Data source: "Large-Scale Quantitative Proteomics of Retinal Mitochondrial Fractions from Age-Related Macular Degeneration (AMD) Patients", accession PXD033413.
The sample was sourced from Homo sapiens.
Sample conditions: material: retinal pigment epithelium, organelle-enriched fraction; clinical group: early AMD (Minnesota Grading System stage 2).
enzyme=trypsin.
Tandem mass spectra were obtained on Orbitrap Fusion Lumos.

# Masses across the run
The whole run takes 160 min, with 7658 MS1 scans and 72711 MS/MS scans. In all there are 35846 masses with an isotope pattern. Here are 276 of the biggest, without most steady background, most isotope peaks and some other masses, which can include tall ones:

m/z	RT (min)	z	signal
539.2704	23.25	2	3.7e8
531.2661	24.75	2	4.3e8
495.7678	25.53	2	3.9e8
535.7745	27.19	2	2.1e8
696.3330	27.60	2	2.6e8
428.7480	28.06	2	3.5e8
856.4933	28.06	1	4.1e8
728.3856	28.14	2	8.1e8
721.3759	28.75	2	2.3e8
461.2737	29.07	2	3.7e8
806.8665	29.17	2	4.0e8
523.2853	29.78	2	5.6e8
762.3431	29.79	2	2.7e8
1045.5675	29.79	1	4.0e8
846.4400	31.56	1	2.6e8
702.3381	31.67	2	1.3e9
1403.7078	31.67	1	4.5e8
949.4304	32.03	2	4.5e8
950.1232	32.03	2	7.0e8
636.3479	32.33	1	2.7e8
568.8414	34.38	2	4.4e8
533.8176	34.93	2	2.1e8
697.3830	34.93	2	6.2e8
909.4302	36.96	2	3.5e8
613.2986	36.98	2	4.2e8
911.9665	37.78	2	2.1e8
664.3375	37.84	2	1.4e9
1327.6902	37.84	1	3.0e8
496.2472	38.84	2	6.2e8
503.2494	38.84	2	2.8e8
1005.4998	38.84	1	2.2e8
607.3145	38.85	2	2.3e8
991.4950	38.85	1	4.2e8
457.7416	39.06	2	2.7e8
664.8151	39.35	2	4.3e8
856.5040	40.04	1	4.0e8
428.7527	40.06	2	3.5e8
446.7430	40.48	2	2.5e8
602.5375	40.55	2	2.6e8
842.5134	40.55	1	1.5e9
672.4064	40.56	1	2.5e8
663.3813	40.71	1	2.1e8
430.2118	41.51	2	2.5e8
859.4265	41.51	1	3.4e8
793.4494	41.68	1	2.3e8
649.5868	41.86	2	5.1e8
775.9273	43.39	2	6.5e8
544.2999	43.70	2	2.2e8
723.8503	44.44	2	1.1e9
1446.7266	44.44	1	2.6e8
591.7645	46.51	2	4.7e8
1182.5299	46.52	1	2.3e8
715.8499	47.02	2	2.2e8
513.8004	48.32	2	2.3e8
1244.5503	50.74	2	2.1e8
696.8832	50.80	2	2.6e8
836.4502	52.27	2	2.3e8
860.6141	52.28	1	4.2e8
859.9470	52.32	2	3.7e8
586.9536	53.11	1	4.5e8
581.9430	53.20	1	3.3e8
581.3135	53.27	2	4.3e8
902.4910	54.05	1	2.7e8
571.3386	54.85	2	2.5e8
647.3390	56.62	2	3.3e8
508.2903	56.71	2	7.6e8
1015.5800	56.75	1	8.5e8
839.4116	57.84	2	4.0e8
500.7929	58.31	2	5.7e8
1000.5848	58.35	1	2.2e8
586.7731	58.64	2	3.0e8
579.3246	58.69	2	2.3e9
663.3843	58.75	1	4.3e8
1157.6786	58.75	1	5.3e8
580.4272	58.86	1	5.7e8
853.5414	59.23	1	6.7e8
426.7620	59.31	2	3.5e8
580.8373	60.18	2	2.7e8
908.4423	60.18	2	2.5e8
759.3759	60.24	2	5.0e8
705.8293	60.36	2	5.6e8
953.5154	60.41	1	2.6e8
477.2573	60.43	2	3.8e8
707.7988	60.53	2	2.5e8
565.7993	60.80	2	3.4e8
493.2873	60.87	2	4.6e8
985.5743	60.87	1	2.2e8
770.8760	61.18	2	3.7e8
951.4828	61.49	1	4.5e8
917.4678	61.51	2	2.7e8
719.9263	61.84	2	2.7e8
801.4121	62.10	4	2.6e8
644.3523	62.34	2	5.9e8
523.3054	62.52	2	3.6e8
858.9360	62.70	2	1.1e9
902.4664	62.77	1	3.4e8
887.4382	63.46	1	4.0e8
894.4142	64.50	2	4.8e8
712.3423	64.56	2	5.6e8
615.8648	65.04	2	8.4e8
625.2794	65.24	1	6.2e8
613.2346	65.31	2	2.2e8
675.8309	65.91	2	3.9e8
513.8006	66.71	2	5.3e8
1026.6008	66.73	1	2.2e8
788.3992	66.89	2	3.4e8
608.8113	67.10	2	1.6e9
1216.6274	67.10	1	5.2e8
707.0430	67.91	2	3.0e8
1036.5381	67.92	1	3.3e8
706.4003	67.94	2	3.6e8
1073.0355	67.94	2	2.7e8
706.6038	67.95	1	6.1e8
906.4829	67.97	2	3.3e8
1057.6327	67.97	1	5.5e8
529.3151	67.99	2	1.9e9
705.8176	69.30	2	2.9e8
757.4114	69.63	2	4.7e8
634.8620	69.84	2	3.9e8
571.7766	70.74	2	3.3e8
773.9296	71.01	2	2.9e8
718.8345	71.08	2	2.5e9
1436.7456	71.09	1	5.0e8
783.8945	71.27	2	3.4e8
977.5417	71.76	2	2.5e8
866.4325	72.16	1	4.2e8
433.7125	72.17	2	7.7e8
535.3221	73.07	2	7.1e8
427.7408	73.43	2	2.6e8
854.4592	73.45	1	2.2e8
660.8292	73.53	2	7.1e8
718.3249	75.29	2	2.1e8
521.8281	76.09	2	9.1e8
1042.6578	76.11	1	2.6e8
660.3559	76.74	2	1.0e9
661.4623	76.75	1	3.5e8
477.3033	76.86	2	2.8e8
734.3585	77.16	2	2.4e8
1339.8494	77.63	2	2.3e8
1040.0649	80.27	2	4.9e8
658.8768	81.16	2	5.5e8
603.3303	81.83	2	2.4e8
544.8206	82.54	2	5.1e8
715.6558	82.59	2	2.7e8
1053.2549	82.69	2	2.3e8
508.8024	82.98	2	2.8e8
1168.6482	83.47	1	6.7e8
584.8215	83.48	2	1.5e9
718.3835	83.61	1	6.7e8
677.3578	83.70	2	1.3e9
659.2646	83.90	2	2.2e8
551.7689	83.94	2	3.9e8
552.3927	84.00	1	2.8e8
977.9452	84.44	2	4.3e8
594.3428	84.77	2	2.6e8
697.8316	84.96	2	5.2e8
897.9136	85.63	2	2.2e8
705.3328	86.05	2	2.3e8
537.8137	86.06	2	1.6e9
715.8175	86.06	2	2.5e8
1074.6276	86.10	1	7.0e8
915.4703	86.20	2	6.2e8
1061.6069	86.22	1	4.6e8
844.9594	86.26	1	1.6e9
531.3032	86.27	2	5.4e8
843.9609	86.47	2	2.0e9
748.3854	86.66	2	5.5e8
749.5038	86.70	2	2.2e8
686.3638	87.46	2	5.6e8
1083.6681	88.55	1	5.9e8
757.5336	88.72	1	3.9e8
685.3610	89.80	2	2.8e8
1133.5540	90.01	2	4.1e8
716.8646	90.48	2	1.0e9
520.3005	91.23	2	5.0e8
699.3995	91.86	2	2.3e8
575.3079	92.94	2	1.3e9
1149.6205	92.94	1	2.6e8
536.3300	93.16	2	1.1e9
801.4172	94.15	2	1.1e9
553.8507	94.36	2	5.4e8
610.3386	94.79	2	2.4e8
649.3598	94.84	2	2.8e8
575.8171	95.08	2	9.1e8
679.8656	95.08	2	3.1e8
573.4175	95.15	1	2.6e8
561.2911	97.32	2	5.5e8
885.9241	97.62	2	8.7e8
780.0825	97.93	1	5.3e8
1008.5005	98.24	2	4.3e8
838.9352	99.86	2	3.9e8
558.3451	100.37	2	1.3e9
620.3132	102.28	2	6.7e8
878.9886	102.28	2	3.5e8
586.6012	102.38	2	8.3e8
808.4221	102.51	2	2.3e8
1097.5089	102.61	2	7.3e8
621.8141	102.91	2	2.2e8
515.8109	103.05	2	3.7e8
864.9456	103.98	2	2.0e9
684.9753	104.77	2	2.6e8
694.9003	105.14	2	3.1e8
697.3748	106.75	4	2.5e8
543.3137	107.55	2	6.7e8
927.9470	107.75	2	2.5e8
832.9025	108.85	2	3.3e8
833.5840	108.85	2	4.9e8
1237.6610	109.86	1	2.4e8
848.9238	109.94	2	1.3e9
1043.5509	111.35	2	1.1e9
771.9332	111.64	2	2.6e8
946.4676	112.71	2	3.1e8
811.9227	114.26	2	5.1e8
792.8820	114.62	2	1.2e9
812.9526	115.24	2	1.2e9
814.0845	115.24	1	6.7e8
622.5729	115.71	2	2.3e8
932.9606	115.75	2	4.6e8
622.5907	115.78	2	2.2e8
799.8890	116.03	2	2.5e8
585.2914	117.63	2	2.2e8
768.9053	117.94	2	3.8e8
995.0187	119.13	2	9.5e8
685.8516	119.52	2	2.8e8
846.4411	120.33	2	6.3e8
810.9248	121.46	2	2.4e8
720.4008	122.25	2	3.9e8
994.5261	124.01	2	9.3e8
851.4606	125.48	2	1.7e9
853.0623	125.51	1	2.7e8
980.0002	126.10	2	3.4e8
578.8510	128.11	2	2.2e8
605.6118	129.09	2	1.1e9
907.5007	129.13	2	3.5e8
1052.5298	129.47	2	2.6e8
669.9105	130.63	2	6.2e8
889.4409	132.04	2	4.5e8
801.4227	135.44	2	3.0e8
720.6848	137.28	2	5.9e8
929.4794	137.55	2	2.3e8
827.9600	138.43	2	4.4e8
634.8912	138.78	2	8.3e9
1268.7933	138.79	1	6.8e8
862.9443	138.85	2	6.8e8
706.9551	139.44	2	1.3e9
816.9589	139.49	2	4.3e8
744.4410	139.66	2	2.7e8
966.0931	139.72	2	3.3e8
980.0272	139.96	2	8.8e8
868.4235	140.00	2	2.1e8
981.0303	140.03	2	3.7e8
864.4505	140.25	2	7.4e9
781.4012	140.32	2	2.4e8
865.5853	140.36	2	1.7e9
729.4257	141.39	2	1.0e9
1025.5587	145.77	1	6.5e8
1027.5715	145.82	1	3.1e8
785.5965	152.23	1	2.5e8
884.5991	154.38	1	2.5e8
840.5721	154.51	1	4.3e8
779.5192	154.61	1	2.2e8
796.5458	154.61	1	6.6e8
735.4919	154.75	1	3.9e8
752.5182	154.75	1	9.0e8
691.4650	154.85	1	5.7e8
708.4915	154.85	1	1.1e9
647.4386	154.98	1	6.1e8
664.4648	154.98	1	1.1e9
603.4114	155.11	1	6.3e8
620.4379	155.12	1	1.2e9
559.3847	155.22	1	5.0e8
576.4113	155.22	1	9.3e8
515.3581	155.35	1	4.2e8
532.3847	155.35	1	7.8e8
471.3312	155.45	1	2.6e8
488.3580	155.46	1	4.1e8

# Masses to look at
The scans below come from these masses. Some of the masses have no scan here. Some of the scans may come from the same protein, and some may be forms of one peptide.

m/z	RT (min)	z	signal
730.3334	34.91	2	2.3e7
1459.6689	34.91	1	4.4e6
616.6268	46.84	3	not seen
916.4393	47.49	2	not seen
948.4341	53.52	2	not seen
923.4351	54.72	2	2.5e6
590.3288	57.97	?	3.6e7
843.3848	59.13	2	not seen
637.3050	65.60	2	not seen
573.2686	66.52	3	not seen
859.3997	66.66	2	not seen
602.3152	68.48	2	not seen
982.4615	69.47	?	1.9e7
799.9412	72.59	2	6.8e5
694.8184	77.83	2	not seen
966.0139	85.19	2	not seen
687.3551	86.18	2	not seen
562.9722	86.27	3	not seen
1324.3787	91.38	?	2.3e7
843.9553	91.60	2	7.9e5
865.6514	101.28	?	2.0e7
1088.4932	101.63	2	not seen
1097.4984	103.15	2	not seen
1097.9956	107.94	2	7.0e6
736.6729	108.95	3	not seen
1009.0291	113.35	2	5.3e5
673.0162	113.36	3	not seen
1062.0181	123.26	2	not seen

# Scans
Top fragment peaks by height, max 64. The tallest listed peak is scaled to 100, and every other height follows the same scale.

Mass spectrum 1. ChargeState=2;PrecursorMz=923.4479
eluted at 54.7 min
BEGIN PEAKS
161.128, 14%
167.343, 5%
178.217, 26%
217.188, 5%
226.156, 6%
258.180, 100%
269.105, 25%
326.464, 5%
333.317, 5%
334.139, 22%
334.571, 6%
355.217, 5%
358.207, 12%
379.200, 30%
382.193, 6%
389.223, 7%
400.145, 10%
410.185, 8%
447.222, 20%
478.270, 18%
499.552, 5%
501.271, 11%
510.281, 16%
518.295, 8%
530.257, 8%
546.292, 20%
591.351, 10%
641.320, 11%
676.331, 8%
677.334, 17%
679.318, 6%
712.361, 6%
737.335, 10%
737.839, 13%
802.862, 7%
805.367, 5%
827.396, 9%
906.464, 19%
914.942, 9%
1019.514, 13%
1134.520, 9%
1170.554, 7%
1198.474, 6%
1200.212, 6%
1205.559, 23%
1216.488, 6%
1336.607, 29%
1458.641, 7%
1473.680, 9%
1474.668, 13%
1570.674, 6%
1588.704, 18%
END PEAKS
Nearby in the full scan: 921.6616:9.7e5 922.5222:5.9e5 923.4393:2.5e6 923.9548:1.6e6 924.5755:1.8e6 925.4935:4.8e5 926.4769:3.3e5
Peak labels: nothing assigned
Possible peptides: no reliable match

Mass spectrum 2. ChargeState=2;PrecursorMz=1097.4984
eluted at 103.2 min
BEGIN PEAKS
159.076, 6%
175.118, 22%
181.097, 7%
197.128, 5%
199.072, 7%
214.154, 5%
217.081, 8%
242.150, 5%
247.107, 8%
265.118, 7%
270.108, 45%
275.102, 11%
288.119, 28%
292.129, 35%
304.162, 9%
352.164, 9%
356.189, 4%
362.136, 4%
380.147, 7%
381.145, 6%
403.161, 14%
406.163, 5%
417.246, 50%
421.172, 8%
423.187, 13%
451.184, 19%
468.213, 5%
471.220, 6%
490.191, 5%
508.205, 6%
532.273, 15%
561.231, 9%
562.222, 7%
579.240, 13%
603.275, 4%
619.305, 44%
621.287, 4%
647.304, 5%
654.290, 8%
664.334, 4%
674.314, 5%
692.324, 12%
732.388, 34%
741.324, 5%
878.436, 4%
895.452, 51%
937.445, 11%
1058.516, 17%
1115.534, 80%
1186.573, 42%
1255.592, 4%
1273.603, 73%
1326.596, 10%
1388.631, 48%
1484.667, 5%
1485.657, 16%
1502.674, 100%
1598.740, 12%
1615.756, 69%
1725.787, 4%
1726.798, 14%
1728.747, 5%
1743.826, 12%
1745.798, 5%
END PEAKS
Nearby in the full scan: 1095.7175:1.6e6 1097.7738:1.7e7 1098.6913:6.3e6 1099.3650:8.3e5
Peak labels: 175.118 = y1+, 304.162 = y2+, 417.246 = y3+, 532.273 = y4+, 619.305 = y5+, 732.388 = y6+, 895.452 = y7+, 1058.516 = y8+, 1115.534 = y9+, 1186.573 = y10+, 1273.603 = y11+, 1388.631 = y12+, 1502.674 = y13+, 1615.756 = y14+, 1743.826 = y15+, 159.076 = b2+, 288.119 = b3+, 451.184 = b4+, 579.240 = b5+, 692.324 = b6+, 1255.592 = y11-H2O+, 1484.667 = y13-H2O+, 1485.657 = y13-NH3+, 1598.740 = y14-NH3+, 1726.798 = y15-NH3+, 270.108 = b3-H2O+, 561.231 = b5-H2O+, 674.314 = b6-H2O+, 423.187 = a4+, 664.334 = a6+, 199.072 = int. SE-H2O, 214.154 = int. QL-CO, 217.081 = int. SE, 242.150 = int. QL, 292.129 = int. YQ, 362.136 = int. SEY-H2O, 380.147 = int. SEY, 403.161 = int. EYQ-H2O, 421.172 = int. EYQ, 471.220 = int. QLND, 508.205 = int. SEYQ
Possible peptides:
  ASEYQLNDSAGYYLSDLER: 0.99
Protein: Guanine nucleotide-binding protein G(t) subunit alpha-1 (GNAT1, P11488)
Probably mixed in: GFFIC[Carbamidomethyl]DQPYEPVSPYSC[Carbamidomethyl]K (2+), giving 352.164 = b3+, 654.290 = y5+, 741.324 = y6+, 937.445 = y8+, 1326.596 = y11+

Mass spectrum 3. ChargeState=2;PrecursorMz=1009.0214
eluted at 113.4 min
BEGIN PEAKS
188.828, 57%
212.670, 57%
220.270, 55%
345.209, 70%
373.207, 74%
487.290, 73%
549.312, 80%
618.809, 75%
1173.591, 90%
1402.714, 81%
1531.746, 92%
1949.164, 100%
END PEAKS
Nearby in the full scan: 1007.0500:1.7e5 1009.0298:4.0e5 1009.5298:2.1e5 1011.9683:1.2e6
Peak labels: 549.312 = y4+, 1173.591 = y9+, 1402.714 = y11+, 1531.746 = y12+, 373.207 = b4+, 345.209 = a4+
Possible peptides:
  TTGIIETQFSFKDLNFR: 0.90
Protein: Guanine nucleotide-binding protein G(t) subunit alpha-1 (GNAT1, P11488)

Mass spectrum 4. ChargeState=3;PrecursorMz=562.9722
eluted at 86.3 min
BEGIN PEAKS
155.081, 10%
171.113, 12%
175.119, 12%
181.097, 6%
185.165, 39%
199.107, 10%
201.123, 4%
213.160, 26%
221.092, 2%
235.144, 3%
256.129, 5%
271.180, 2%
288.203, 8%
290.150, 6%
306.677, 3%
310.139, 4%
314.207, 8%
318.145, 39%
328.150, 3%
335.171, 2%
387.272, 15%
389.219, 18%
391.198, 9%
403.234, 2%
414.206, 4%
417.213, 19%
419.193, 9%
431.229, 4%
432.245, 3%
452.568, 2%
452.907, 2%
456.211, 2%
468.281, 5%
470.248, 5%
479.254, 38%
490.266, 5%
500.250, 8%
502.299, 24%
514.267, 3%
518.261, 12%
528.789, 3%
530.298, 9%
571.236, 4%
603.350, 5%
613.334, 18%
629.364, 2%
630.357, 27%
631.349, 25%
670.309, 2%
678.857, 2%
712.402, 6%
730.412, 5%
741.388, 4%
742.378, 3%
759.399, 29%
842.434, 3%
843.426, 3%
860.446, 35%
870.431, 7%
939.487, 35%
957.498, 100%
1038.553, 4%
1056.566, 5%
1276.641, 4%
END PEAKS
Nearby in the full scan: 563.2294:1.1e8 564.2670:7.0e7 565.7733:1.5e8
Peak labels: 175.119 = y1+, 288.203 = y2+, 387.272 = y3+, 502.299 = y4+, 630.357 = y5+, 759.399 = y6+, 860.446 = y7+, 957.498 = y8+, 479.254 = y8++, 1056.566 = y9+, 528.789 = y9++, 1276.641 = y11+, 213.160 = b2+, 314.207 = b3+, 468.281 = b5+, 631.349 = b6+, 730.412 = b7+, 306.677 = y5-H2O++, 741.388 = y6-H2O+, 742.378 = y6-NH3+, 842.434 = y7-H2O+, 843.426 = y7-NH3+, 939.487 = y8-H2O+, 470.248 = y8-H2O++, 1038.553 = y9-H2O+, 613.334 = b6-H2O+, 712.402 = b7-H2O+, 185.165 = a2+, 603.350 = a6+, 155.081 = int. PG, 171.113 = int. TP-CO, 181.097 = int. TP-H2O, 199.107 = int. TP, 201.123 = int. VT, 221.092 = int. GY, 256.129 = int. TPG, 310.139 = int. PTE-H2O, 318.145 = int. PGY, 328.150 = int. PTE, 417.213 = int. PGYV, 419.193 = int. TPGY, 456.211 = int. PTEQ, 514.267 = int. PGYVP, 571.236 = int. PTEQD
Possible peptides:
  LVTPGYVPTEQDVLR: 0.99
Protein: Guanine nucleotide-binding protein G(t) subunit alpha-1 (GNAT1, P11488)

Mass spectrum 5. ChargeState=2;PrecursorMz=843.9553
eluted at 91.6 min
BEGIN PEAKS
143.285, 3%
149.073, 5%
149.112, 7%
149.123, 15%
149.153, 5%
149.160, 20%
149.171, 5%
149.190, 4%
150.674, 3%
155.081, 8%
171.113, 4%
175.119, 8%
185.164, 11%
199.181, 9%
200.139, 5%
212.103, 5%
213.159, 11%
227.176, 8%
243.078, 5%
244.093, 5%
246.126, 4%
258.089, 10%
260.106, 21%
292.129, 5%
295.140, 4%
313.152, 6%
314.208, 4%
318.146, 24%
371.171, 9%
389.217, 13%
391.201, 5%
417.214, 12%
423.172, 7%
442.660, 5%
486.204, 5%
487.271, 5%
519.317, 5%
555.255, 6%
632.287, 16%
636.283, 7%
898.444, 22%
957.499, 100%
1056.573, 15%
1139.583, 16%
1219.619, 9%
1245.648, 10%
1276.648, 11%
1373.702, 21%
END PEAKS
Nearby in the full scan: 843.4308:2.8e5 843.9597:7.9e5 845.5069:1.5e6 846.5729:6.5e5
The same neutral mass as scan 4, in a different charge state, but 5 min later. The peaks in common include that scan's b2+, b3+, y1+, y8+, y9+ and y11+.
Peak labels: 175.119 = y1+, 957.499 = y8+, 1056.573 = y9+, 1219.619 = y10+, 1276.648 = y11+, 1373.702 = y12+, 213.159 = b2+, 314.208 = b3+, 185.164 = a2+, 318.146 = int. PGY, 417.214 = int. PGYV
Possible peptides:
  LVTPGYVPTEQDVLR: 0.99
Protein: Guanine nucleotide-binding protein G(t) subunit alpha-1 (GNAT1, P11488)

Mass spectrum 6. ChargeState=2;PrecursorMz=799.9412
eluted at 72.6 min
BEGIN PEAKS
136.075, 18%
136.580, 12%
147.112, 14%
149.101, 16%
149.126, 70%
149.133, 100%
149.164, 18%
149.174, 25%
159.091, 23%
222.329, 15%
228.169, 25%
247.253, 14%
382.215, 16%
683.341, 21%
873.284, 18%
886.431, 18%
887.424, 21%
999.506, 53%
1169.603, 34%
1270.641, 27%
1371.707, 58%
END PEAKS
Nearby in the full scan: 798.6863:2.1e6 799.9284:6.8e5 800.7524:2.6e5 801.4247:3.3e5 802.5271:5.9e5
Peak labels: 147.112 = y1+, 886.431 = y7+, 999.506 = y8+, 1169.603 = y10+, 1371.707 = y12+, 228.169 = b2+
Possible peptides:
  VKTTGIIETQFSFK: 0.90
Protein: Guanine nucleotide-binding protein G(t) subunit alpha-1 (GNAT1, P11488) (or a close relative)

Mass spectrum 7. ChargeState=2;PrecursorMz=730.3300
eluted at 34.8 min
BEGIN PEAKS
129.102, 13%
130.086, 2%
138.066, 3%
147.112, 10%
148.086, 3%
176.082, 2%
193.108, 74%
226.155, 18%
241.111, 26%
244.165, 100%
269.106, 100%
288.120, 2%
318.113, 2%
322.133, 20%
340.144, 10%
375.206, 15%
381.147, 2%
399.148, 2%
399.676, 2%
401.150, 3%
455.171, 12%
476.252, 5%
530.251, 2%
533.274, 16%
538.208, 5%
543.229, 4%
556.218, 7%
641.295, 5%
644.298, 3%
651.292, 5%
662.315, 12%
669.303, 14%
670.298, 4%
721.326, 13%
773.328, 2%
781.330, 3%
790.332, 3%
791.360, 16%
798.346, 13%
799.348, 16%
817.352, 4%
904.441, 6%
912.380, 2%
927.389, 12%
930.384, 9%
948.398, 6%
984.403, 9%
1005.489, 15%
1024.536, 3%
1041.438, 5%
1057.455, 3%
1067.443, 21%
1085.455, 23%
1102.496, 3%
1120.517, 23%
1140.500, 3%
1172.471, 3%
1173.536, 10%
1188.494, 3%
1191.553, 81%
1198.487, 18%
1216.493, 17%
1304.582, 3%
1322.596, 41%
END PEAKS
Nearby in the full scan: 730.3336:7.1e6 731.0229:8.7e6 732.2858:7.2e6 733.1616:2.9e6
Peak labels: 147.112 = y1+, 244.165 = y2+, 375.206 = y3+, 476.252 = y4+, 533.274 = y5+, 662.315 = y6+, 791.360 = y7+, 904.441 = y8+, 1005.489 = y9+, 1120.517 = y10+, 1191.553 = y11+, 1322.596 = y12+, 269.106 = b2+, 340.144 = b3+, 455.171 = b4+, 556.218 = b5+, 669.303 = b6+, 798.346 = b7+, 399.676 = b7++, 927.389 = b8+, 984.403 = b9+, 1085.455 = b10+, 543.229 = b10++, 1216.493 = b11+, 129.102 = y1-H2O+, 130.086 = y1-NH3+, 226.155 = y2-H2O+, 1102.496 = y10-H2O+, 1173.536 = y11-H2O+, 1304.582 = y12-H2O+, 322.133 = b3-H2O+, 538.208 = b5-H2O+, 651.292 = b6-H2O+, 1067.443 = b10-H2O+, 1198.487 = b11-H2O+, 241.111 = a2+, 1057.455 = a10+, 1188.494 = a11+, 721.326 = p-H2O++, 288.120 = int. ADT, 318.113 = int. MAD
Possible peptides:
  HMADTIEEGTMPK: 0.99
Protein: Guanine nucleotide-binding protein G(t) subunit alpha-1 (GNAT1, P11488)

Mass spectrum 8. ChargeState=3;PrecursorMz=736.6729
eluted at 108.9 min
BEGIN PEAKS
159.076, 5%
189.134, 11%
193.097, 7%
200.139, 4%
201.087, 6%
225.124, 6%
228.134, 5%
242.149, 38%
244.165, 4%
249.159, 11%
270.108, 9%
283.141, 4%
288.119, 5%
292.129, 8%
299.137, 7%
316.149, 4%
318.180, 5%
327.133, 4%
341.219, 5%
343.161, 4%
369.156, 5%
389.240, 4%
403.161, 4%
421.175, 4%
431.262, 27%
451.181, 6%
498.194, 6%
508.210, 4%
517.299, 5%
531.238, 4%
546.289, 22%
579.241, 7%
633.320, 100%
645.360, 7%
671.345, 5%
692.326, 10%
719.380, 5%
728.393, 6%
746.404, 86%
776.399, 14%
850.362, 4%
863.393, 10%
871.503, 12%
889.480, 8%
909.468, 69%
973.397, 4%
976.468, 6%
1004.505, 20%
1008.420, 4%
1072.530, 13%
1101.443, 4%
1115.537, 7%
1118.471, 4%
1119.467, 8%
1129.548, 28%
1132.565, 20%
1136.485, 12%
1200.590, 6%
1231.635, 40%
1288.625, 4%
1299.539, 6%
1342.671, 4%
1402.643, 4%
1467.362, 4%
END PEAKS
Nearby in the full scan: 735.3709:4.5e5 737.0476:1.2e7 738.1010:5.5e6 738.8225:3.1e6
Against scan 2, this peptide measures about 14.01 Da heavier. Recurring here: that scan's b2+, b3+, b4+, b5+ and b6+. Shifted by that mass: scan 2's y1+ to 189.134, y2+ to 318.180, y3+ to 431.262, y4+ to 546.289, y5+ to 633.320.
Peak labels: 189.134 = y1+, 318.180 = y2+, 431.262 = y3+, 546.289 = y4+, 633.320 = y5+, 746.404 = y6+, 909.468 = y7+, 1072.530 = y8+, 1129.548 = y9+, 1200.590 = y10+, 1402.643 = y12+, 159.076 = b2+, 288.119 = b3+, 451.181 = b4+, 579.241 = b5+, 692.326 = b6+, 1008.420 = b9+, 1136.485 = b11+, 1299.539 = b12+, 728.393 = y6-H2O+, 270.108 = b3-H2O+, 1118.471 = b11-H2O+, 1119.467 = b11-NH3+, 200.139 = int. LN-CO, 228.134 = int. LN, 242.149 = int. QL, 292.129 = int. YQ, 299.137 = int. YY-CO, 316.149 = int. LSD, 327.133 = int. YY, 343.161 = int. LND, 403.161 = int. EYQ-H2O, 421.175 = int. EYQ
Possible peptides:
  ASEYQLNDSAGYYLSDLER[Methyl]: 0.80
  ASEYQLNDSAGYYLSDLE[Methyl]R: 0.10
Same sequence; the site is what is uncertain.
Protein: Guanine nucleotide-binding protein G(t) subunit alpha-1 (GNAT1, P11488)

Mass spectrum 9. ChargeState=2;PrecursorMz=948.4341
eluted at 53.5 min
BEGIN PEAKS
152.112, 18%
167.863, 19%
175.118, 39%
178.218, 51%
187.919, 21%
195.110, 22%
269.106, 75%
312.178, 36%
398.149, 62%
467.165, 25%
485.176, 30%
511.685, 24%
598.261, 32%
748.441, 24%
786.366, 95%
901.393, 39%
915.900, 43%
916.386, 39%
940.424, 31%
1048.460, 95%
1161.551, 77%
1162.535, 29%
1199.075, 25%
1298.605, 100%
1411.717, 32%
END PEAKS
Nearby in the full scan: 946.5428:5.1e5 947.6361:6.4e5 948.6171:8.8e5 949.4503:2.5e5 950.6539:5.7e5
Peak labels: 175.118 = y1+, 312.178 = y2+, 786.366 = y6+, 901.393 = y7+, 1048.460 = y8+, 1161.551 = y9+, 1298.605 = y10+, 269.106 = b2+, 398.149 = b3+, 485.176 = b4+, 598.261 = b5+, 467.165 = b4-H2O+
Possible peptides:
  MHESLHLFN[Deamidated]SIC[Carbamidomethyl]NHR: 0.75
  MHESLHLFNSIC[Carbamidomethyl]N[Deamidated]HR: 0.20
Same sequence; the site is what is uncertain.
Protein: Guanine nucleotide-binding protein G(t) subunit alpha-1 (GNAT1, P11488)

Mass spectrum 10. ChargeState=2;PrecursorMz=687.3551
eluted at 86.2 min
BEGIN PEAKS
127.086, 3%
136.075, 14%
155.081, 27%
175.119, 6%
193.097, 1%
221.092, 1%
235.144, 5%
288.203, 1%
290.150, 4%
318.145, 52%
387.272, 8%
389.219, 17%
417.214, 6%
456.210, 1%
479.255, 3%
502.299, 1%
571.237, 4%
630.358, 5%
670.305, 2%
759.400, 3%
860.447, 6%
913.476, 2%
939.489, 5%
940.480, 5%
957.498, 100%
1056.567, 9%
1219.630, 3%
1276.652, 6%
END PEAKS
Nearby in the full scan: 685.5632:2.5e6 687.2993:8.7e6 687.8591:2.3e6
Relative to scan 4, this peptide measures about 313.20 Da lighter. Shared peaks include that scan's y4+, y5+, y6+, y7+, y8+, y8++, y9+ and y11+. Moved by the same mass: that scan's b5+ to 155.081 (b2+ here), b6+ to 318.145 (b3+ here), b7+ to 417.214 (b4+ here).
Peak labels: 175.119 = y1+, 288.203 = y2+, 387.272 = y3+, 502.299 = y4+, 630.358 = y5+, 759.400 = y6+, 860.447 = y7+, 957.498 = y8+, 479.255 = y8++, 1056.567 = y9+, 1219.630 = y10+, 1276.652 = y11+, 155.081 = b2+, 318.145 = b3+, 417.214 = b4+, 939.489 = y8-H2O+, 940.480 = y8-NH3+, 127.086 = a2+, 290.150 = a3+, 389.219 = a4+, 193.097 = int. GY-CO, 221.092 = int. GY, 456.210 = int. PTEQ, 571.237 = int. PTEQD, 670.305 = int. PTEQDV, 136.075 = imm. Y
Possible peptides:
  PGYVPTEQDVLR: 0.99
Protein: Guanine nucleotide-binding protein G(t) subunit alpha-1 (GNAT1, P11488)

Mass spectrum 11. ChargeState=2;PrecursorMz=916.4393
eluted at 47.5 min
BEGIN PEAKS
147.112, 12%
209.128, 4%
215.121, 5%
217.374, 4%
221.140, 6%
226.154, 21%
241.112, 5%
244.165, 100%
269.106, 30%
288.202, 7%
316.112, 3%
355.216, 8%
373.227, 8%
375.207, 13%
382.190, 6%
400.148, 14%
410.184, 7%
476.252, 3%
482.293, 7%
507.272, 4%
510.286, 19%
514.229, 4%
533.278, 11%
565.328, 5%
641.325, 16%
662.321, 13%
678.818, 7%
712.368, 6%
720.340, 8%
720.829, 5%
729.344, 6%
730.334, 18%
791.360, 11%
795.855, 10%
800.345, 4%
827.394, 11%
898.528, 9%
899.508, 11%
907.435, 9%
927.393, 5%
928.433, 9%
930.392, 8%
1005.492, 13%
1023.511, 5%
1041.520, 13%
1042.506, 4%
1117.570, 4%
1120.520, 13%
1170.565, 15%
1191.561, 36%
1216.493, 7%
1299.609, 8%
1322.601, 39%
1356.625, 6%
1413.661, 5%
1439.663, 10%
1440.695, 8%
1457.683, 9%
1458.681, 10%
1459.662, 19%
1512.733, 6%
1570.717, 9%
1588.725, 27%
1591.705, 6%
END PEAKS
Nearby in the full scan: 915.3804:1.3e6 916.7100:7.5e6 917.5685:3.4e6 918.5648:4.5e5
Against scan 7, this peptide measures about 372.22 Da heavier. Recurring here: scan 7's y4+, y5+, y6+, y7+, y9+, y10+, y11+ and y12+. Shifted by that mass: scan 7's b2+ to 641.325 (b5+ here), b3+ to 712.368 (b6+ here), b4+ to 827.394 (b7+ here), b5+ to 928.433 (b8+ here), b6+ to 1041.520 (b9+ here).
Peak labels: 147.112 = y1+, 244.165 = y2+, 375.207 = y3+, 476.252 = y4+, 533.278 = y5+, 662.321 = y6+, 791.360 = y7+, 1005.492 = y9+, 1120.520 = y10+, 1191.561 = y11+, 1322.601 = y12+, 1459.662 = y13+, 730.334 = y13++, 795.855 = y14++, 373.227 = b3+, 510.286 = b4+, 641.325 = b5+, 712.368 = b6+, 827.394 = b7+, 928.433 = b8+, 1041.520 = b9+, 1170.565 = b10+, 1299.609 = b11+, 1356.625 = b12+, 678.818 = b12++, 1457.683 = b13+, 729.344 = b13++, 1588.725 = b14+, 226.154 = y2-H2O+, 355.216 = b3-H2O+, 1023.511 = b9-H2O+, 1439.663 = b13-H2O+, 720.340 = b13-H2O++, 720.829 = b13-NH3++, 1570.717 = b14-H2O+, 482.293 = a4+, 907.435 = p-H2O++, 241.112 = int. MH-CO, 269.106 = int. MH, 316.112 = int. EEG, 382.190 = int. LMH, 400.148 = int. MHM, 1458.681 = b13+ isotope
Possible peptides:
  KLMHMADTIEEGTMPK: 0.99
Protein: Guanine nucleotide-binding protein G(t) subunit alpha-1 (GNAT1, P11488)

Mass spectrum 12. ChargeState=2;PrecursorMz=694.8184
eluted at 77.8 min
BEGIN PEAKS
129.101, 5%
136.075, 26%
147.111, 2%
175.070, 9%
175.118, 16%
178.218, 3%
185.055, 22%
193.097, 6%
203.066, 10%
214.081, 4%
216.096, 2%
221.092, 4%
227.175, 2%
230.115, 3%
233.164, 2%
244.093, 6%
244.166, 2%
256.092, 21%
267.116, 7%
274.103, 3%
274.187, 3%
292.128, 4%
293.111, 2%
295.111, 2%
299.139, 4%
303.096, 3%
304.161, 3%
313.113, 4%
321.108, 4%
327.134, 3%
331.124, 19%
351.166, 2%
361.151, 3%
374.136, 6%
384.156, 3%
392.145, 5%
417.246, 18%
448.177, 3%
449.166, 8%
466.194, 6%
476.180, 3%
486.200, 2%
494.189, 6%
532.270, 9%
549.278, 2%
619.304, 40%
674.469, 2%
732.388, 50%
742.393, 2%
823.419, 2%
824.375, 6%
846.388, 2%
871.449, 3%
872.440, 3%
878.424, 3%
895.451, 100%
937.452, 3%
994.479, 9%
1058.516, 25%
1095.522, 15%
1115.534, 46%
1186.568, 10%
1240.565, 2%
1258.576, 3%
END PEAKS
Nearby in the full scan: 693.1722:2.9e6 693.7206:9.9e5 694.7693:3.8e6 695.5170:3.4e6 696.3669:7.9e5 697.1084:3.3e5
Relative to scan 2, this peptide measures about 805.36 Da lighter. Shared peaks include that scan's y3+, y4+, y5+, y6+, y7+, y8+, y9+ and y10+.
Peak labels: 175.118 = y1+, 304.161 = y2+, 417.246 = y3+, 532.270 = y4+, 619.304 = y5+, 732.388 = y6+, 895.451 = y7+, 1058.516 = y8+, 1115.534 = y9+, 1186.568 = y10+, 203.066 = b2+, 274.103 = b3+, 331.124 = b4+, 494.189 = b5+, 878.424 = y7-NH3+, 185.055 = b2-H2O+, 256.092 = b3-H2O+, 313.113 = b4-H2O+, 476.180 = b5-H2O+, 175.070 = a2+, 466.194 = a5+, 193.097 = int. GY-CO, 216.096 = int. SAG, 221.092 = int. GY, 292.128 = int. AGY, 299.139 = int. YY-CO, 327.134 = int. YY, 384.156 = int. GYY, 136.075 = imm. Y
Possible peptides:
  DSAGYYLSDLER: 0.99
Protein: Guanine nucleotide-binding protein G(t) subunit alpha-1 (GNAT1, P11488)

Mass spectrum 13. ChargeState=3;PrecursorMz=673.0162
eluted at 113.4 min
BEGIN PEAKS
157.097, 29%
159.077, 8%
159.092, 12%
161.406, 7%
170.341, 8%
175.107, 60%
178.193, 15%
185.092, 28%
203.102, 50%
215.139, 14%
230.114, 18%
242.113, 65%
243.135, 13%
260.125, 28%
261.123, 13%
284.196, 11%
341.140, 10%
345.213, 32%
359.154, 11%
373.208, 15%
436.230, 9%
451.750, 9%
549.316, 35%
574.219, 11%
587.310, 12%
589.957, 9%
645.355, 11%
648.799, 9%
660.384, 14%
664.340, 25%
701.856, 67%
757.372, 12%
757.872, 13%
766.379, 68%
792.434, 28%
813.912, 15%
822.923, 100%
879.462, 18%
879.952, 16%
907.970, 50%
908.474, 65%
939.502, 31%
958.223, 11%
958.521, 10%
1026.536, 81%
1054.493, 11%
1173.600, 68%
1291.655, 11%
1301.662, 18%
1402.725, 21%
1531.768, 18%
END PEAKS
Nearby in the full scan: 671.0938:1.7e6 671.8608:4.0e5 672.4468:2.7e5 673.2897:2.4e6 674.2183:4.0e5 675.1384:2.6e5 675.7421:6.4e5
The same neutral mass as scan 3, in a different charge state and at about the same time. Recurring here: that scan's b4+, y4+, y9+ and y12+.
Peak labels: 436.230 = y3+, 549.316 = y4+, 664.340 = y5+, 792.434 = y6+, 939.502 = y7+, 1026.536 = y8+, 1173.600 = y9+, 587.310 = y9++, 1301.662 = y10+, 701.856 = y11++, 1531.768 = y12+, 766.379 = y12++, 822.923 = y13++, 879.462 = y14++, 907.970 = y15++, 203.102 = b2+, 260.125 = b3+, 373.208 = b4+, 757.372 = y12-H2O++, 757.872 = y12-NH3++, 813.912 = y13-H2O++, 185.092 = b2-H2O+, 242.113 = b3-H2O+, 175.107 = a2+, 345.213 = a4+, 159.077 = int. TG, 215.139 = int. IE-CO, 230.114 = int. TQ, 243.135 = int. IE, 284.196 = int. GII, 359.154 = int. ETQ, 908.474 = y15++ isotope
Possible peptides:
  TTGIIETQFSFKDLNFR: 0.99
Protein: Guanine nucleotide-binding protein G(t) subunit alpha-1 (GNAT1, P11488)

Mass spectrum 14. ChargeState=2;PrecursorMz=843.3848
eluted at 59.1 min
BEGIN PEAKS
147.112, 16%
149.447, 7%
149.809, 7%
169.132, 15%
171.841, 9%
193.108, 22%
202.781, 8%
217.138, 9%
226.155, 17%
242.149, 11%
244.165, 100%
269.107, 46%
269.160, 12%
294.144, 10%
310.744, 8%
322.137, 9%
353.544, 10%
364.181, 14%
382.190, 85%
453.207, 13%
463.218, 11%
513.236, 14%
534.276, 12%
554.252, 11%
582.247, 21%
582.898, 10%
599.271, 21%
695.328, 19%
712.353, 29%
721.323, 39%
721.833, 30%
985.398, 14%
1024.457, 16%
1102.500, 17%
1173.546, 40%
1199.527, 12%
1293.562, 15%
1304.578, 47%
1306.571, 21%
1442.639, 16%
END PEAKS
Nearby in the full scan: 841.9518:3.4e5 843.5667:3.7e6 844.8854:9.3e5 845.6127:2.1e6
Peak labels: 147.112 = y1+, 244.165 = y2+, 1102.500 = y10+, 1173.546 = y11+, 1304.578 = y12+, 721.323 = y13++, 382.190 = b3+, 513.236 = b4+, 1024.457 = b9+, 226.155 = y2-H2O+, 364.181 = b3-H2O+, 1293.562 = b12-H2O+, 217.138 = a2+, 269.107 = int. MH
Possible peptides:
  LMHMAD[Dehydrated]TIEEGTMPK: 0.45
  LMHMADT[Dehydrated]IEEGTMPK: 0.30
  LMHMADTIE[Dehydrated]EGTMPK: 0.10
  another sequence or form: 0.15
Same sequence; the site is what is uncertain.
Protein: Guanine nucleotide-binding protein G(t) subunit alpha-1 (GNAT1, P11488)

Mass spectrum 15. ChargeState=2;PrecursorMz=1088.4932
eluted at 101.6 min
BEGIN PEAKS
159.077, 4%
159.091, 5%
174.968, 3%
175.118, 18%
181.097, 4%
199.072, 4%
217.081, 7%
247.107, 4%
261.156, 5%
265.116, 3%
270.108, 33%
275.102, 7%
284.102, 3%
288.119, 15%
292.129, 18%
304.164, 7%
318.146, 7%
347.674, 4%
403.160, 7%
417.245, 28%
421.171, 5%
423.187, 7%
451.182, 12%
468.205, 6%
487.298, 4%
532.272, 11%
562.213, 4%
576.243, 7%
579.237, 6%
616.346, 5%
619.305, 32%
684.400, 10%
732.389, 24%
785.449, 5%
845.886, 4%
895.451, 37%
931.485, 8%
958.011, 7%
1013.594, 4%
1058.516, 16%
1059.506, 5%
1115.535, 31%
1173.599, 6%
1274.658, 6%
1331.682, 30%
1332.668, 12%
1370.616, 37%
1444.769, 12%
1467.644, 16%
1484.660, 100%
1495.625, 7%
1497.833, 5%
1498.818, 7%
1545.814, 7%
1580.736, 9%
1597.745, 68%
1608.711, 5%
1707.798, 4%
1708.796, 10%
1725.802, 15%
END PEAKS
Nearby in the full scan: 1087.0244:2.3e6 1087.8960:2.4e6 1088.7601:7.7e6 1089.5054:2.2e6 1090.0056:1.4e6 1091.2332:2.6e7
Relative to scan 2, the neutral mass is about 18.01 Da lighter. Recurring here: scan 2's y2+, y3+, y4+, y5+, y6+, y7+, y8+ and y9+. Moved by the same mass: scan 2's y12+ to 1370.616, y13+ to 1484.660, y14+ to 1597.745, y15+ to 1725.802.
Peak labels: 175.118 = y1+, 304.164 = y2+, 417.245 = y3+, 532.272 = y4+, 619.305 = y5+, 732.389 = y6+, 895.451 = y7+, 1058.516 = y8+, 1115.535 = y9+, 1370.616 = y12+, 1484.660 = y13+, 1597.745 = y14+, 1725.802 = y15+, 159.077 = b2+, 288.119 = b3+, 451.182 = b4+, 579.237 = b5+, 1467.644 = y13-NH3+, 1580.736 = y14-NH3+, 1707.798 = y15-H2O+, 1708.796 = y15-NH3+, 270.108 = b3-H2O+, 562.213 = b5-NH3+, 423.187 = a4+, 199.072 = int. SE-H2O, 217.081 = int. SE, 292.129 = int. YQ, 403.160 = int. EYQ-H2O, 421.171 = int. EYQ
Possible peptides:
  ASEYQLND[Dehydrated]SAGYYLSDLER: 0.60
  ASEYQLNDS[Dehydrated]AGYYLSDLER: 0.25
Same sequence; the site is what is uncertain.
Protein: Guanine nucleotide-binding protein G(t) subunit alpha-1 (GNAT1, P11488)

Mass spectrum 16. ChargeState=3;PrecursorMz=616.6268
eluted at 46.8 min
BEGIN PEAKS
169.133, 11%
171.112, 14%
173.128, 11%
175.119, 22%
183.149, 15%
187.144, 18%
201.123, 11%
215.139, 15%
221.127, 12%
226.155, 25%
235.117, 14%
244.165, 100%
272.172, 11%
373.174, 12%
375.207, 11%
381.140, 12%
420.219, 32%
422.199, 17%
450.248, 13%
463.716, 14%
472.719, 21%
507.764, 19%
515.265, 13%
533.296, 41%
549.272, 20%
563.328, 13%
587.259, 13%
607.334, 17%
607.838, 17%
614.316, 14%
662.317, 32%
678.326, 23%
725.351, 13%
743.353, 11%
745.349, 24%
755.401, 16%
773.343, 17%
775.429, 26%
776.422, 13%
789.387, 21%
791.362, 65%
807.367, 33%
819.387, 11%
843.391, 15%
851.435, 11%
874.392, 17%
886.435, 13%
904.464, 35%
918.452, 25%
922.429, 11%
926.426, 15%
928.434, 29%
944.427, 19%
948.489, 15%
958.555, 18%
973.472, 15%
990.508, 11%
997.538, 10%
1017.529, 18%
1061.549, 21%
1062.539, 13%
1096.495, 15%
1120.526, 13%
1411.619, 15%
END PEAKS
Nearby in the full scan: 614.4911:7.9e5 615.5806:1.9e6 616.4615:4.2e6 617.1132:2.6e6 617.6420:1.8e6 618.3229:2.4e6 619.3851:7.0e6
Peak labels: 244.165 = y2+, 375.207 = y3+, 662.317 = y6+, 791.362 = y7+, 1120.526 = y10+, 843.391 = b7+, 422.199 = b7++, 944.427 = b8+, 472.719 = b8++, 226.155 = y2-H2O+, 515.265 = y5-H2O+, 773.343 = y7-H2O+, 886.435 = y8-H2O+, 926.426 = b8-H2O+, 463.716 = b8-H2O++
Possible peptides:
  KLMHM[Oxidation]ADTIEEGTMPK: 0.45
  KLM[Oxidation]HMADTIEEGTMPK: 0.45
Same sequence; the site is what is uncertain.
Protein: Guanine nucleotide-binding protein G(t) subunit alpha-1 (GNAT1, P11488)

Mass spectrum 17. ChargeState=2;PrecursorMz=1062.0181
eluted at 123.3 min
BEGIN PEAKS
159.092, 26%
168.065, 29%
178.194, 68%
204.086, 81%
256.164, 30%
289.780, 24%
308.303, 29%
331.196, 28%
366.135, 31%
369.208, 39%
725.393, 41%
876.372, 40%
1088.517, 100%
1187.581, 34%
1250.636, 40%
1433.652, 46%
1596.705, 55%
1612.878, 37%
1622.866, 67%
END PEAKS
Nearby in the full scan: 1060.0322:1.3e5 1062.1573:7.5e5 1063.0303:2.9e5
Peak labels: 876.372 = y7+, 1088.517 = y9+, 1187.581 = y10+, 1433.652 = y12+, 1596.705 = y13+, 256.164 = b3+
Possible peptides:
  IAALSAYDMVLVEDDEVNR: 0.90
Protein: Guanine nucleotide-binding protein G(t) subunit alpha-1 (GNAT1, P11488)

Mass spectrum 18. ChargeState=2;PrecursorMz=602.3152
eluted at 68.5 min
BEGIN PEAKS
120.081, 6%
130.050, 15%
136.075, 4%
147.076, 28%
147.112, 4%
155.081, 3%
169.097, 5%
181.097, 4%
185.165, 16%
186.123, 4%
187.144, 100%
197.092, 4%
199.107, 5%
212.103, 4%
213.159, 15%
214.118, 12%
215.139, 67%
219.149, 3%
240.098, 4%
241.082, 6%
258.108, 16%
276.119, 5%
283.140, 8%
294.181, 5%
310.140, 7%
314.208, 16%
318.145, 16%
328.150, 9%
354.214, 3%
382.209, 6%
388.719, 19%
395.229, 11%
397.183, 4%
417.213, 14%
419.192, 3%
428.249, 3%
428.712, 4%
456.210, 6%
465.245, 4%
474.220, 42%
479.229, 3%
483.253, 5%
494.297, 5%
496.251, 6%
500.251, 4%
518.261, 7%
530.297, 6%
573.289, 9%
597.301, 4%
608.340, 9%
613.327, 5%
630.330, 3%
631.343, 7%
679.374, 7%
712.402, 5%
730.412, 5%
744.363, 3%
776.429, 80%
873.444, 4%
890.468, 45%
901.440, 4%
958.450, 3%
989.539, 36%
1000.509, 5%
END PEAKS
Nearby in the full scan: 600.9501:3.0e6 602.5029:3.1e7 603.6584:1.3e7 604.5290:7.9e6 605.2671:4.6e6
Relative to scan 4, this peptide measures about 483.28 Da lighter. Recurring here: scan 4's b2+, b3+, b6+ and b7+. Moved by the same mass: scan 4's y5+ to 147.076 (y1+ here), y6+ to 276.119 (y2+ here), y8+ to 474.220 (y4+ here), y9+ to 573.289 (y5+ here).
Peak labels: 147.076 = y1+, 276.119 = y2+, 474.220 = y4+, 573.289 = y5+, 213.159 = b2+, 314.208 = b3+, 631.343 = b6+, 730.412 = b7+, 130.050 = y1-NH3+, 258.108 = y2-H2O+, 456.210 = y4-H2O+, 712.402 = b7-H2O+, 185.165 = a2+, 310.140 = int. PTE-H2O, 318.145 = int. PGY, 328.150 = int. PTE, 417.213 = int. PGYV, 419.192 = int. TPGY, 136.075 = imm. Y
Possible peptides:
  LVTPGYVPTEQ: 0.99
Protein: Guanine nucleotide-binding protein G(t) subunit alpha-1 (GNAT1, P11488)

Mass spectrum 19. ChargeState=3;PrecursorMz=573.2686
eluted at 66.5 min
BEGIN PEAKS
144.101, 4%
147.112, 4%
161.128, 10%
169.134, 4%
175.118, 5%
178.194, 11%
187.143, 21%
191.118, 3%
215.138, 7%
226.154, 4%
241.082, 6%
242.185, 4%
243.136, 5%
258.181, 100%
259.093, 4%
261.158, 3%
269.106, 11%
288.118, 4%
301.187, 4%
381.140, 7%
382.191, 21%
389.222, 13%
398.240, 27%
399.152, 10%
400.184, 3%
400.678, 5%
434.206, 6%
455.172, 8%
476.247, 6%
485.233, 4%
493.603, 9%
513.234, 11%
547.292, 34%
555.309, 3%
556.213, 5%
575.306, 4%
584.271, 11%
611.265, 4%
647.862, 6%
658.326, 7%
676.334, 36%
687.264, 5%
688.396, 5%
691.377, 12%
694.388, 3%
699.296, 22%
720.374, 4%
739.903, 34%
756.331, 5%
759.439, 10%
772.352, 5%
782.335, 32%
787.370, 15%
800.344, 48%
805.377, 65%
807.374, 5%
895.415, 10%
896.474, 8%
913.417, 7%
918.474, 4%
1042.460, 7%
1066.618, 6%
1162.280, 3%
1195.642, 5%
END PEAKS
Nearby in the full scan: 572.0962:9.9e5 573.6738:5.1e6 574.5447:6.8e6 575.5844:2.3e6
Peak labels: nothing assigned
Possible peptides: none found

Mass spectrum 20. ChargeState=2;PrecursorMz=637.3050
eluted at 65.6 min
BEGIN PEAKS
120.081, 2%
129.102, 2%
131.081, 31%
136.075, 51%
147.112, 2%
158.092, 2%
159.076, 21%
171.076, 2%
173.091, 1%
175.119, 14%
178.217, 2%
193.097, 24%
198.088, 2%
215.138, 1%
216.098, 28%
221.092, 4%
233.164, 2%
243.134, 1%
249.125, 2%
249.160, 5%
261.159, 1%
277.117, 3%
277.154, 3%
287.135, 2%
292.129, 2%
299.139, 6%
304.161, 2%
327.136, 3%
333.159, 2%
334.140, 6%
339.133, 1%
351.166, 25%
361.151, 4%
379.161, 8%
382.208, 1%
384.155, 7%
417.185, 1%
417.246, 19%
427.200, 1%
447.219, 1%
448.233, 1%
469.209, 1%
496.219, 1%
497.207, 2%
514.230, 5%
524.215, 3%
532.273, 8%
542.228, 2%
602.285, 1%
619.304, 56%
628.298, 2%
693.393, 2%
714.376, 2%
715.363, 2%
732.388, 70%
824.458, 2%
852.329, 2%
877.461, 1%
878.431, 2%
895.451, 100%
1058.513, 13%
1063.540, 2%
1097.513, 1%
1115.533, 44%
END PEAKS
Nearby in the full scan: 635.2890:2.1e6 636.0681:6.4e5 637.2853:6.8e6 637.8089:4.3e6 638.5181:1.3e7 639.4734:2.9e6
Compared with scan 12, the neutral mass is about 115.03 Da lighter. The peaks in common include scan 12's y2+, y3+, y4+, y5+, y6+, y7+, y8+ and y9+. Shifted by that mass: that scan's b3+ to 159.076 (b2+ here), b4+ to 216.098 (b3+ here), b5+ to 379.161 (b4+ here).
Peak labels: 175.119 = y1+, 304.161 = y2+, 417.246 = y3+, 532.273 = y4+, 619.304 = y5+, 732.388 = y6+, 895.451 = y7+, 448.233 = y7++, 1058.513 = y8+, 1115.533 = y9+, 159.076 = b2+, 216.098 = b3+, 379.161 = b4+, 542.228 = b5+, 158.092 = y1-NH3+, 287.135 = y2-NH3+, 714.376 = y6-H2O+, 715.363 = y6-NH3+, 878.431 = y7-NH3+, 198.088 = b3-H2O+, 361.151 = b4-H2O+, 524.215 = b5-H2O+, 131.081 = a2+, 351.166 = a4+, 514.230 = a5+, 628.298 = p-H2O++, 193.097 = int. GY-CO, 215.138 = int. LE-CO, 221.092 = int. GY, 243.134 = int. LE, 249.160 = int. YL-CO, 277.154 = int. YL, 292.129 = int. AGY, 299.139 = int. YY-CO, 327.136 = int. YY, 384.155 = int. GYY, 136.075 = imm. Y
Possible peptides:
  SAGYYLSDLER: 0.99
Protein: Guanine nucleotide-binding protein G(t) subunit alpha-1 (GNAT1, P11488)

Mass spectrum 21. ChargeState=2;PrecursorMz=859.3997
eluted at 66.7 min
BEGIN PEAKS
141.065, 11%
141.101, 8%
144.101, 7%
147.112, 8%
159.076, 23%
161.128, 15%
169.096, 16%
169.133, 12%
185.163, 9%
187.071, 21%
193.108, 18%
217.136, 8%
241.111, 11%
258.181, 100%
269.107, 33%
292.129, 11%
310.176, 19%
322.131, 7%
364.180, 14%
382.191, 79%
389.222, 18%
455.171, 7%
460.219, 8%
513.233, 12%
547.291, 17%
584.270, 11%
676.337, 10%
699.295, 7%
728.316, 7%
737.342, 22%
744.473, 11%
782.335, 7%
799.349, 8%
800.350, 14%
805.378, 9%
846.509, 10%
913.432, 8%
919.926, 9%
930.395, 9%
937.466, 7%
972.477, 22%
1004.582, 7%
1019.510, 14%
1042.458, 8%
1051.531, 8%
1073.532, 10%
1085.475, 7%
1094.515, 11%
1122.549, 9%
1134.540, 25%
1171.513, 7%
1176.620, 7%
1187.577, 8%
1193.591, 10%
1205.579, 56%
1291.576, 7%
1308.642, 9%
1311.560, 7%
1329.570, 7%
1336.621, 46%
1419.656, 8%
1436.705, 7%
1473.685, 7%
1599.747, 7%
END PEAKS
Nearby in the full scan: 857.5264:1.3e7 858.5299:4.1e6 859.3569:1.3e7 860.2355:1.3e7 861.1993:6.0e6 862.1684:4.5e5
Peak labels: nothing assigned
Possible peptides: not identified

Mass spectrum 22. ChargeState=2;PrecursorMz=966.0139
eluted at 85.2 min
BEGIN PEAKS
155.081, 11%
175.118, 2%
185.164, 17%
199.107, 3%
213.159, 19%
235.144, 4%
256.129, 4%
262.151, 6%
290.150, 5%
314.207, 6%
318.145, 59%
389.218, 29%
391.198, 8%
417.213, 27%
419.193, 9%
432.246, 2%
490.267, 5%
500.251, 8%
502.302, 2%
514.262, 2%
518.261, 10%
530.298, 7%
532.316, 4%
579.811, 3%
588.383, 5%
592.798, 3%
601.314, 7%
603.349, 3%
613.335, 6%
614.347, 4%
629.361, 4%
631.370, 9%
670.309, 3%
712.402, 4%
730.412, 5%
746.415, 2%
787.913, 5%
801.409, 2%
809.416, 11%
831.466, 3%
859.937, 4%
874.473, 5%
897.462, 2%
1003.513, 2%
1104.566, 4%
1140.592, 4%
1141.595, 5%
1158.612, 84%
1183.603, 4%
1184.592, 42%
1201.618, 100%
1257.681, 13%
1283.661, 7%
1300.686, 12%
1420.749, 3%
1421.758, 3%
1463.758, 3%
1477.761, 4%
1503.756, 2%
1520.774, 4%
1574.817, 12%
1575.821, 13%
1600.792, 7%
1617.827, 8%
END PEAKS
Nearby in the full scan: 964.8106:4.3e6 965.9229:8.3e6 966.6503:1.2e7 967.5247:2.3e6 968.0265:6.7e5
Compared with scan 5, this peptide measures about 244.12 Da heavier. Shared peaks include scan 5's b2+, b3+ and y1+. Shifted by that mass: scan 5's y8+ to 1201.618 (y10+ here), y9+ to 1300.686 (y11+ here), y10+ to 1463.758 (y12+ here), y11+ to 1520.774 (y13+ here), y12+ to 1617.827 (y14+ here).
Peak labels: 175.118 = y1+, 262.151 = y2+, 532.316 = y4+, 746.415 = y6+, 874.473 = y7+, 1003.513 = y8+, 1104.566 = y9+, 1201.618 = y10+, 601.314 = y10++, 1300.686 = y11+, 1463.758 = y12+, 1520.774 = y13+, 1617.827 = y14+, 809.416 = y14++, 859.937 = y15++, 213.159 = b2+, 314.207 = b3+, 730.412 = b7+, 1183.603 = y10-H2O+, 1184.592 = y10-NH3+, 592.798 = y10-NH3++, 1283.661 = y11-NH3+, 1503.756 = y13-NH3+, 1600.792 = y14-NH3+, 613.335 = b6-H2O+, 712.402 = b7-H2O+, 185.164 = a2+, 155.081 = int. PG, 199.107 = int. TP, 256.129 = int. TPG, 318.145 = int. PGY, 417.213 = int. PGYV, 419.193 = int. TPGY, 514.262 = int. PGYVP, 670.309 = int. PTEQDV
Possible peptides:
  LVTPGYVPTEQDVLR[Deamidated]SR: 0.90
Protein: Guanine nucleotide-binding protein G(t) subunit alpha-1 (GNAT1, P11488)

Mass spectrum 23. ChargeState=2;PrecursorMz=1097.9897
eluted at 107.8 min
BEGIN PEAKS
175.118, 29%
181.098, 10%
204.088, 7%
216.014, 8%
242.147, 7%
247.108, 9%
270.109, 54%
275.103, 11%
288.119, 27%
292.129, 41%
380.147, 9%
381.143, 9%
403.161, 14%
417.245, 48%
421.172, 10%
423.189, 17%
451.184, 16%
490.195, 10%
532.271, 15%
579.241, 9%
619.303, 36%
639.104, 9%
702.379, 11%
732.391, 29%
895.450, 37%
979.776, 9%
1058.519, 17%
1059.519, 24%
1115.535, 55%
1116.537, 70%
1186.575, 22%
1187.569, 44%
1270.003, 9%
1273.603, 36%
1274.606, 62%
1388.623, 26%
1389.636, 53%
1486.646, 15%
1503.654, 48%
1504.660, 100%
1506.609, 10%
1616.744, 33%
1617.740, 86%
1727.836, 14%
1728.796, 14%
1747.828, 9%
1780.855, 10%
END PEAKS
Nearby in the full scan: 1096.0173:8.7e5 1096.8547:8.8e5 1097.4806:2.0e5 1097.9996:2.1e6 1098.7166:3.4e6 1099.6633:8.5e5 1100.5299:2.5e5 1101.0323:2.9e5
Relative to scan 2, this peptide measures about 0.98 Da heavier. The peaks in common include scan 2's y5+, y6+, y7+, y8+, y9+, y10+, y11+ and y12+. Moved by the same mass: scan 2's y13+ to 1503.654, y14+ to 1616.744.
Peak labels: 175.118 = y1+, 417.245 = y3+, 532.271 = y4+, 619.303 = y5+, 732.391 = y6+, 895.450 = y7+, 1058.519 = y8+, 1115.535 = y9+, 1186.575 = y10+, 1273.603 = y11+, 1388.623 = y12+, 1503.654 = y13+, 1616.744 = y14+, 288.119 = b3+, 451.184 = b4+, 579.241 = b5+, 1486.646 = y13-NH3+, 270.109 = b3-H2O+, 423.189 = a4+, 242.147 = int. QL, 292.129 = int. YQ, 380.147 = int. SEY, 403.161 = int. EYQ-H2O, 421.172 = int. EYQ, 1116.537 = y9+ isotope
Possible peptides:
  ASEYQLN[Deamidated]DSAGYYLSDLER: 0.85
  another sequence or form: 0.15
Protein: Guanine nucleotide-binding protein G(t) subunit alpha-1 (GNAT1, P11488)

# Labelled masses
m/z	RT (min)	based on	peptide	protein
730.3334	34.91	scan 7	HMADTIEEGTMPK	GNAT1
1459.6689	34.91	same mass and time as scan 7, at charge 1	HMADTIEEGTMPK	GNAT1
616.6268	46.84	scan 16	KLMHM[Oxidation]ADTIEEGTMPK (site uncertain)	GNAT1
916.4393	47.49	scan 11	KLMHMADTIEEGTMPK	GNAT1
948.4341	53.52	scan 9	MHESLHLFN[Deamidated]SIC[Carbamidomethyl]NHR (site uncertain)	GNAT1
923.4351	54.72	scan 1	unassigned	-
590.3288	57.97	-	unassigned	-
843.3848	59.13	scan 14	LMHMAD[Dehydrated]TIEEGTMPK (site uncertain)	GNAT1
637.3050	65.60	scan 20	SAGYYLSDLER	GNAT1
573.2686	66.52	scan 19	unassigned	-
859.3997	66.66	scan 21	unassigned	-
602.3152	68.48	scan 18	LVTPGYVPTEQ	GNAT1
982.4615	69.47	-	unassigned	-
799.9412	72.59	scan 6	VKTTGIIETQFSFK	GNAT1 (or a close relative)
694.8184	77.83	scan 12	DSAGYYLSDLER	GNAT1
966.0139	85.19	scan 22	LVTPGYVPTEQDVLR[Deamidated]SR	GNAT1
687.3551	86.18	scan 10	PGYVPTEQDVLR	GNAT1
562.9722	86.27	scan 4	LVTPGYVPTEQDVLR	GNAT1
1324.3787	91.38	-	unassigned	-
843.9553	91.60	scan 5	LVTPGYVPTEQDVLR	GNAT1
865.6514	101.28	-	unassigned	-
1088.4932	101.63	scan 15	ASEYQLND[Dehydrated]SAGYYLSDLER (site uncertain)	GNAT1
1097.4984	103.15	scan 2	ASEYQLNDSAGYYLSDLER	GNAT1
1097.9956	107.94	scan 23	ASEYQLN[Deamidated]DSAGYYLSDLER	GNAT1
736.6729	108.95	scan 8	ASEYQLNDSAGYYLSDLER[Methyl] (site uncertain)	GNAT1
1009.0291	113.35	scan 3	TTGIIETQFSFKDLNFR	GNAT1
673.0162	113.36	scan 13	TTGIIETQFSFKDLNFR	GNAT1
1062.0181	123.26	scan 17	IAALSAYDMVLVEDDEVNR	GNAT1

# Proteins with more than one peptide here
- Scans 2, 3, 4, 5, 6, 7, 8, 9, 10, 11, 12, 13, 14, 15, 16, 17, 18, 20, 22 and 23: 14 peptides of Guanine nucleotide-binding protein G(t) subunit alpha-1 (GNAT1, P11488). These scans cover residues 102-117, 139-193 and 220-253 of its 350 residues. 1 of the peptides could also come from a close relative.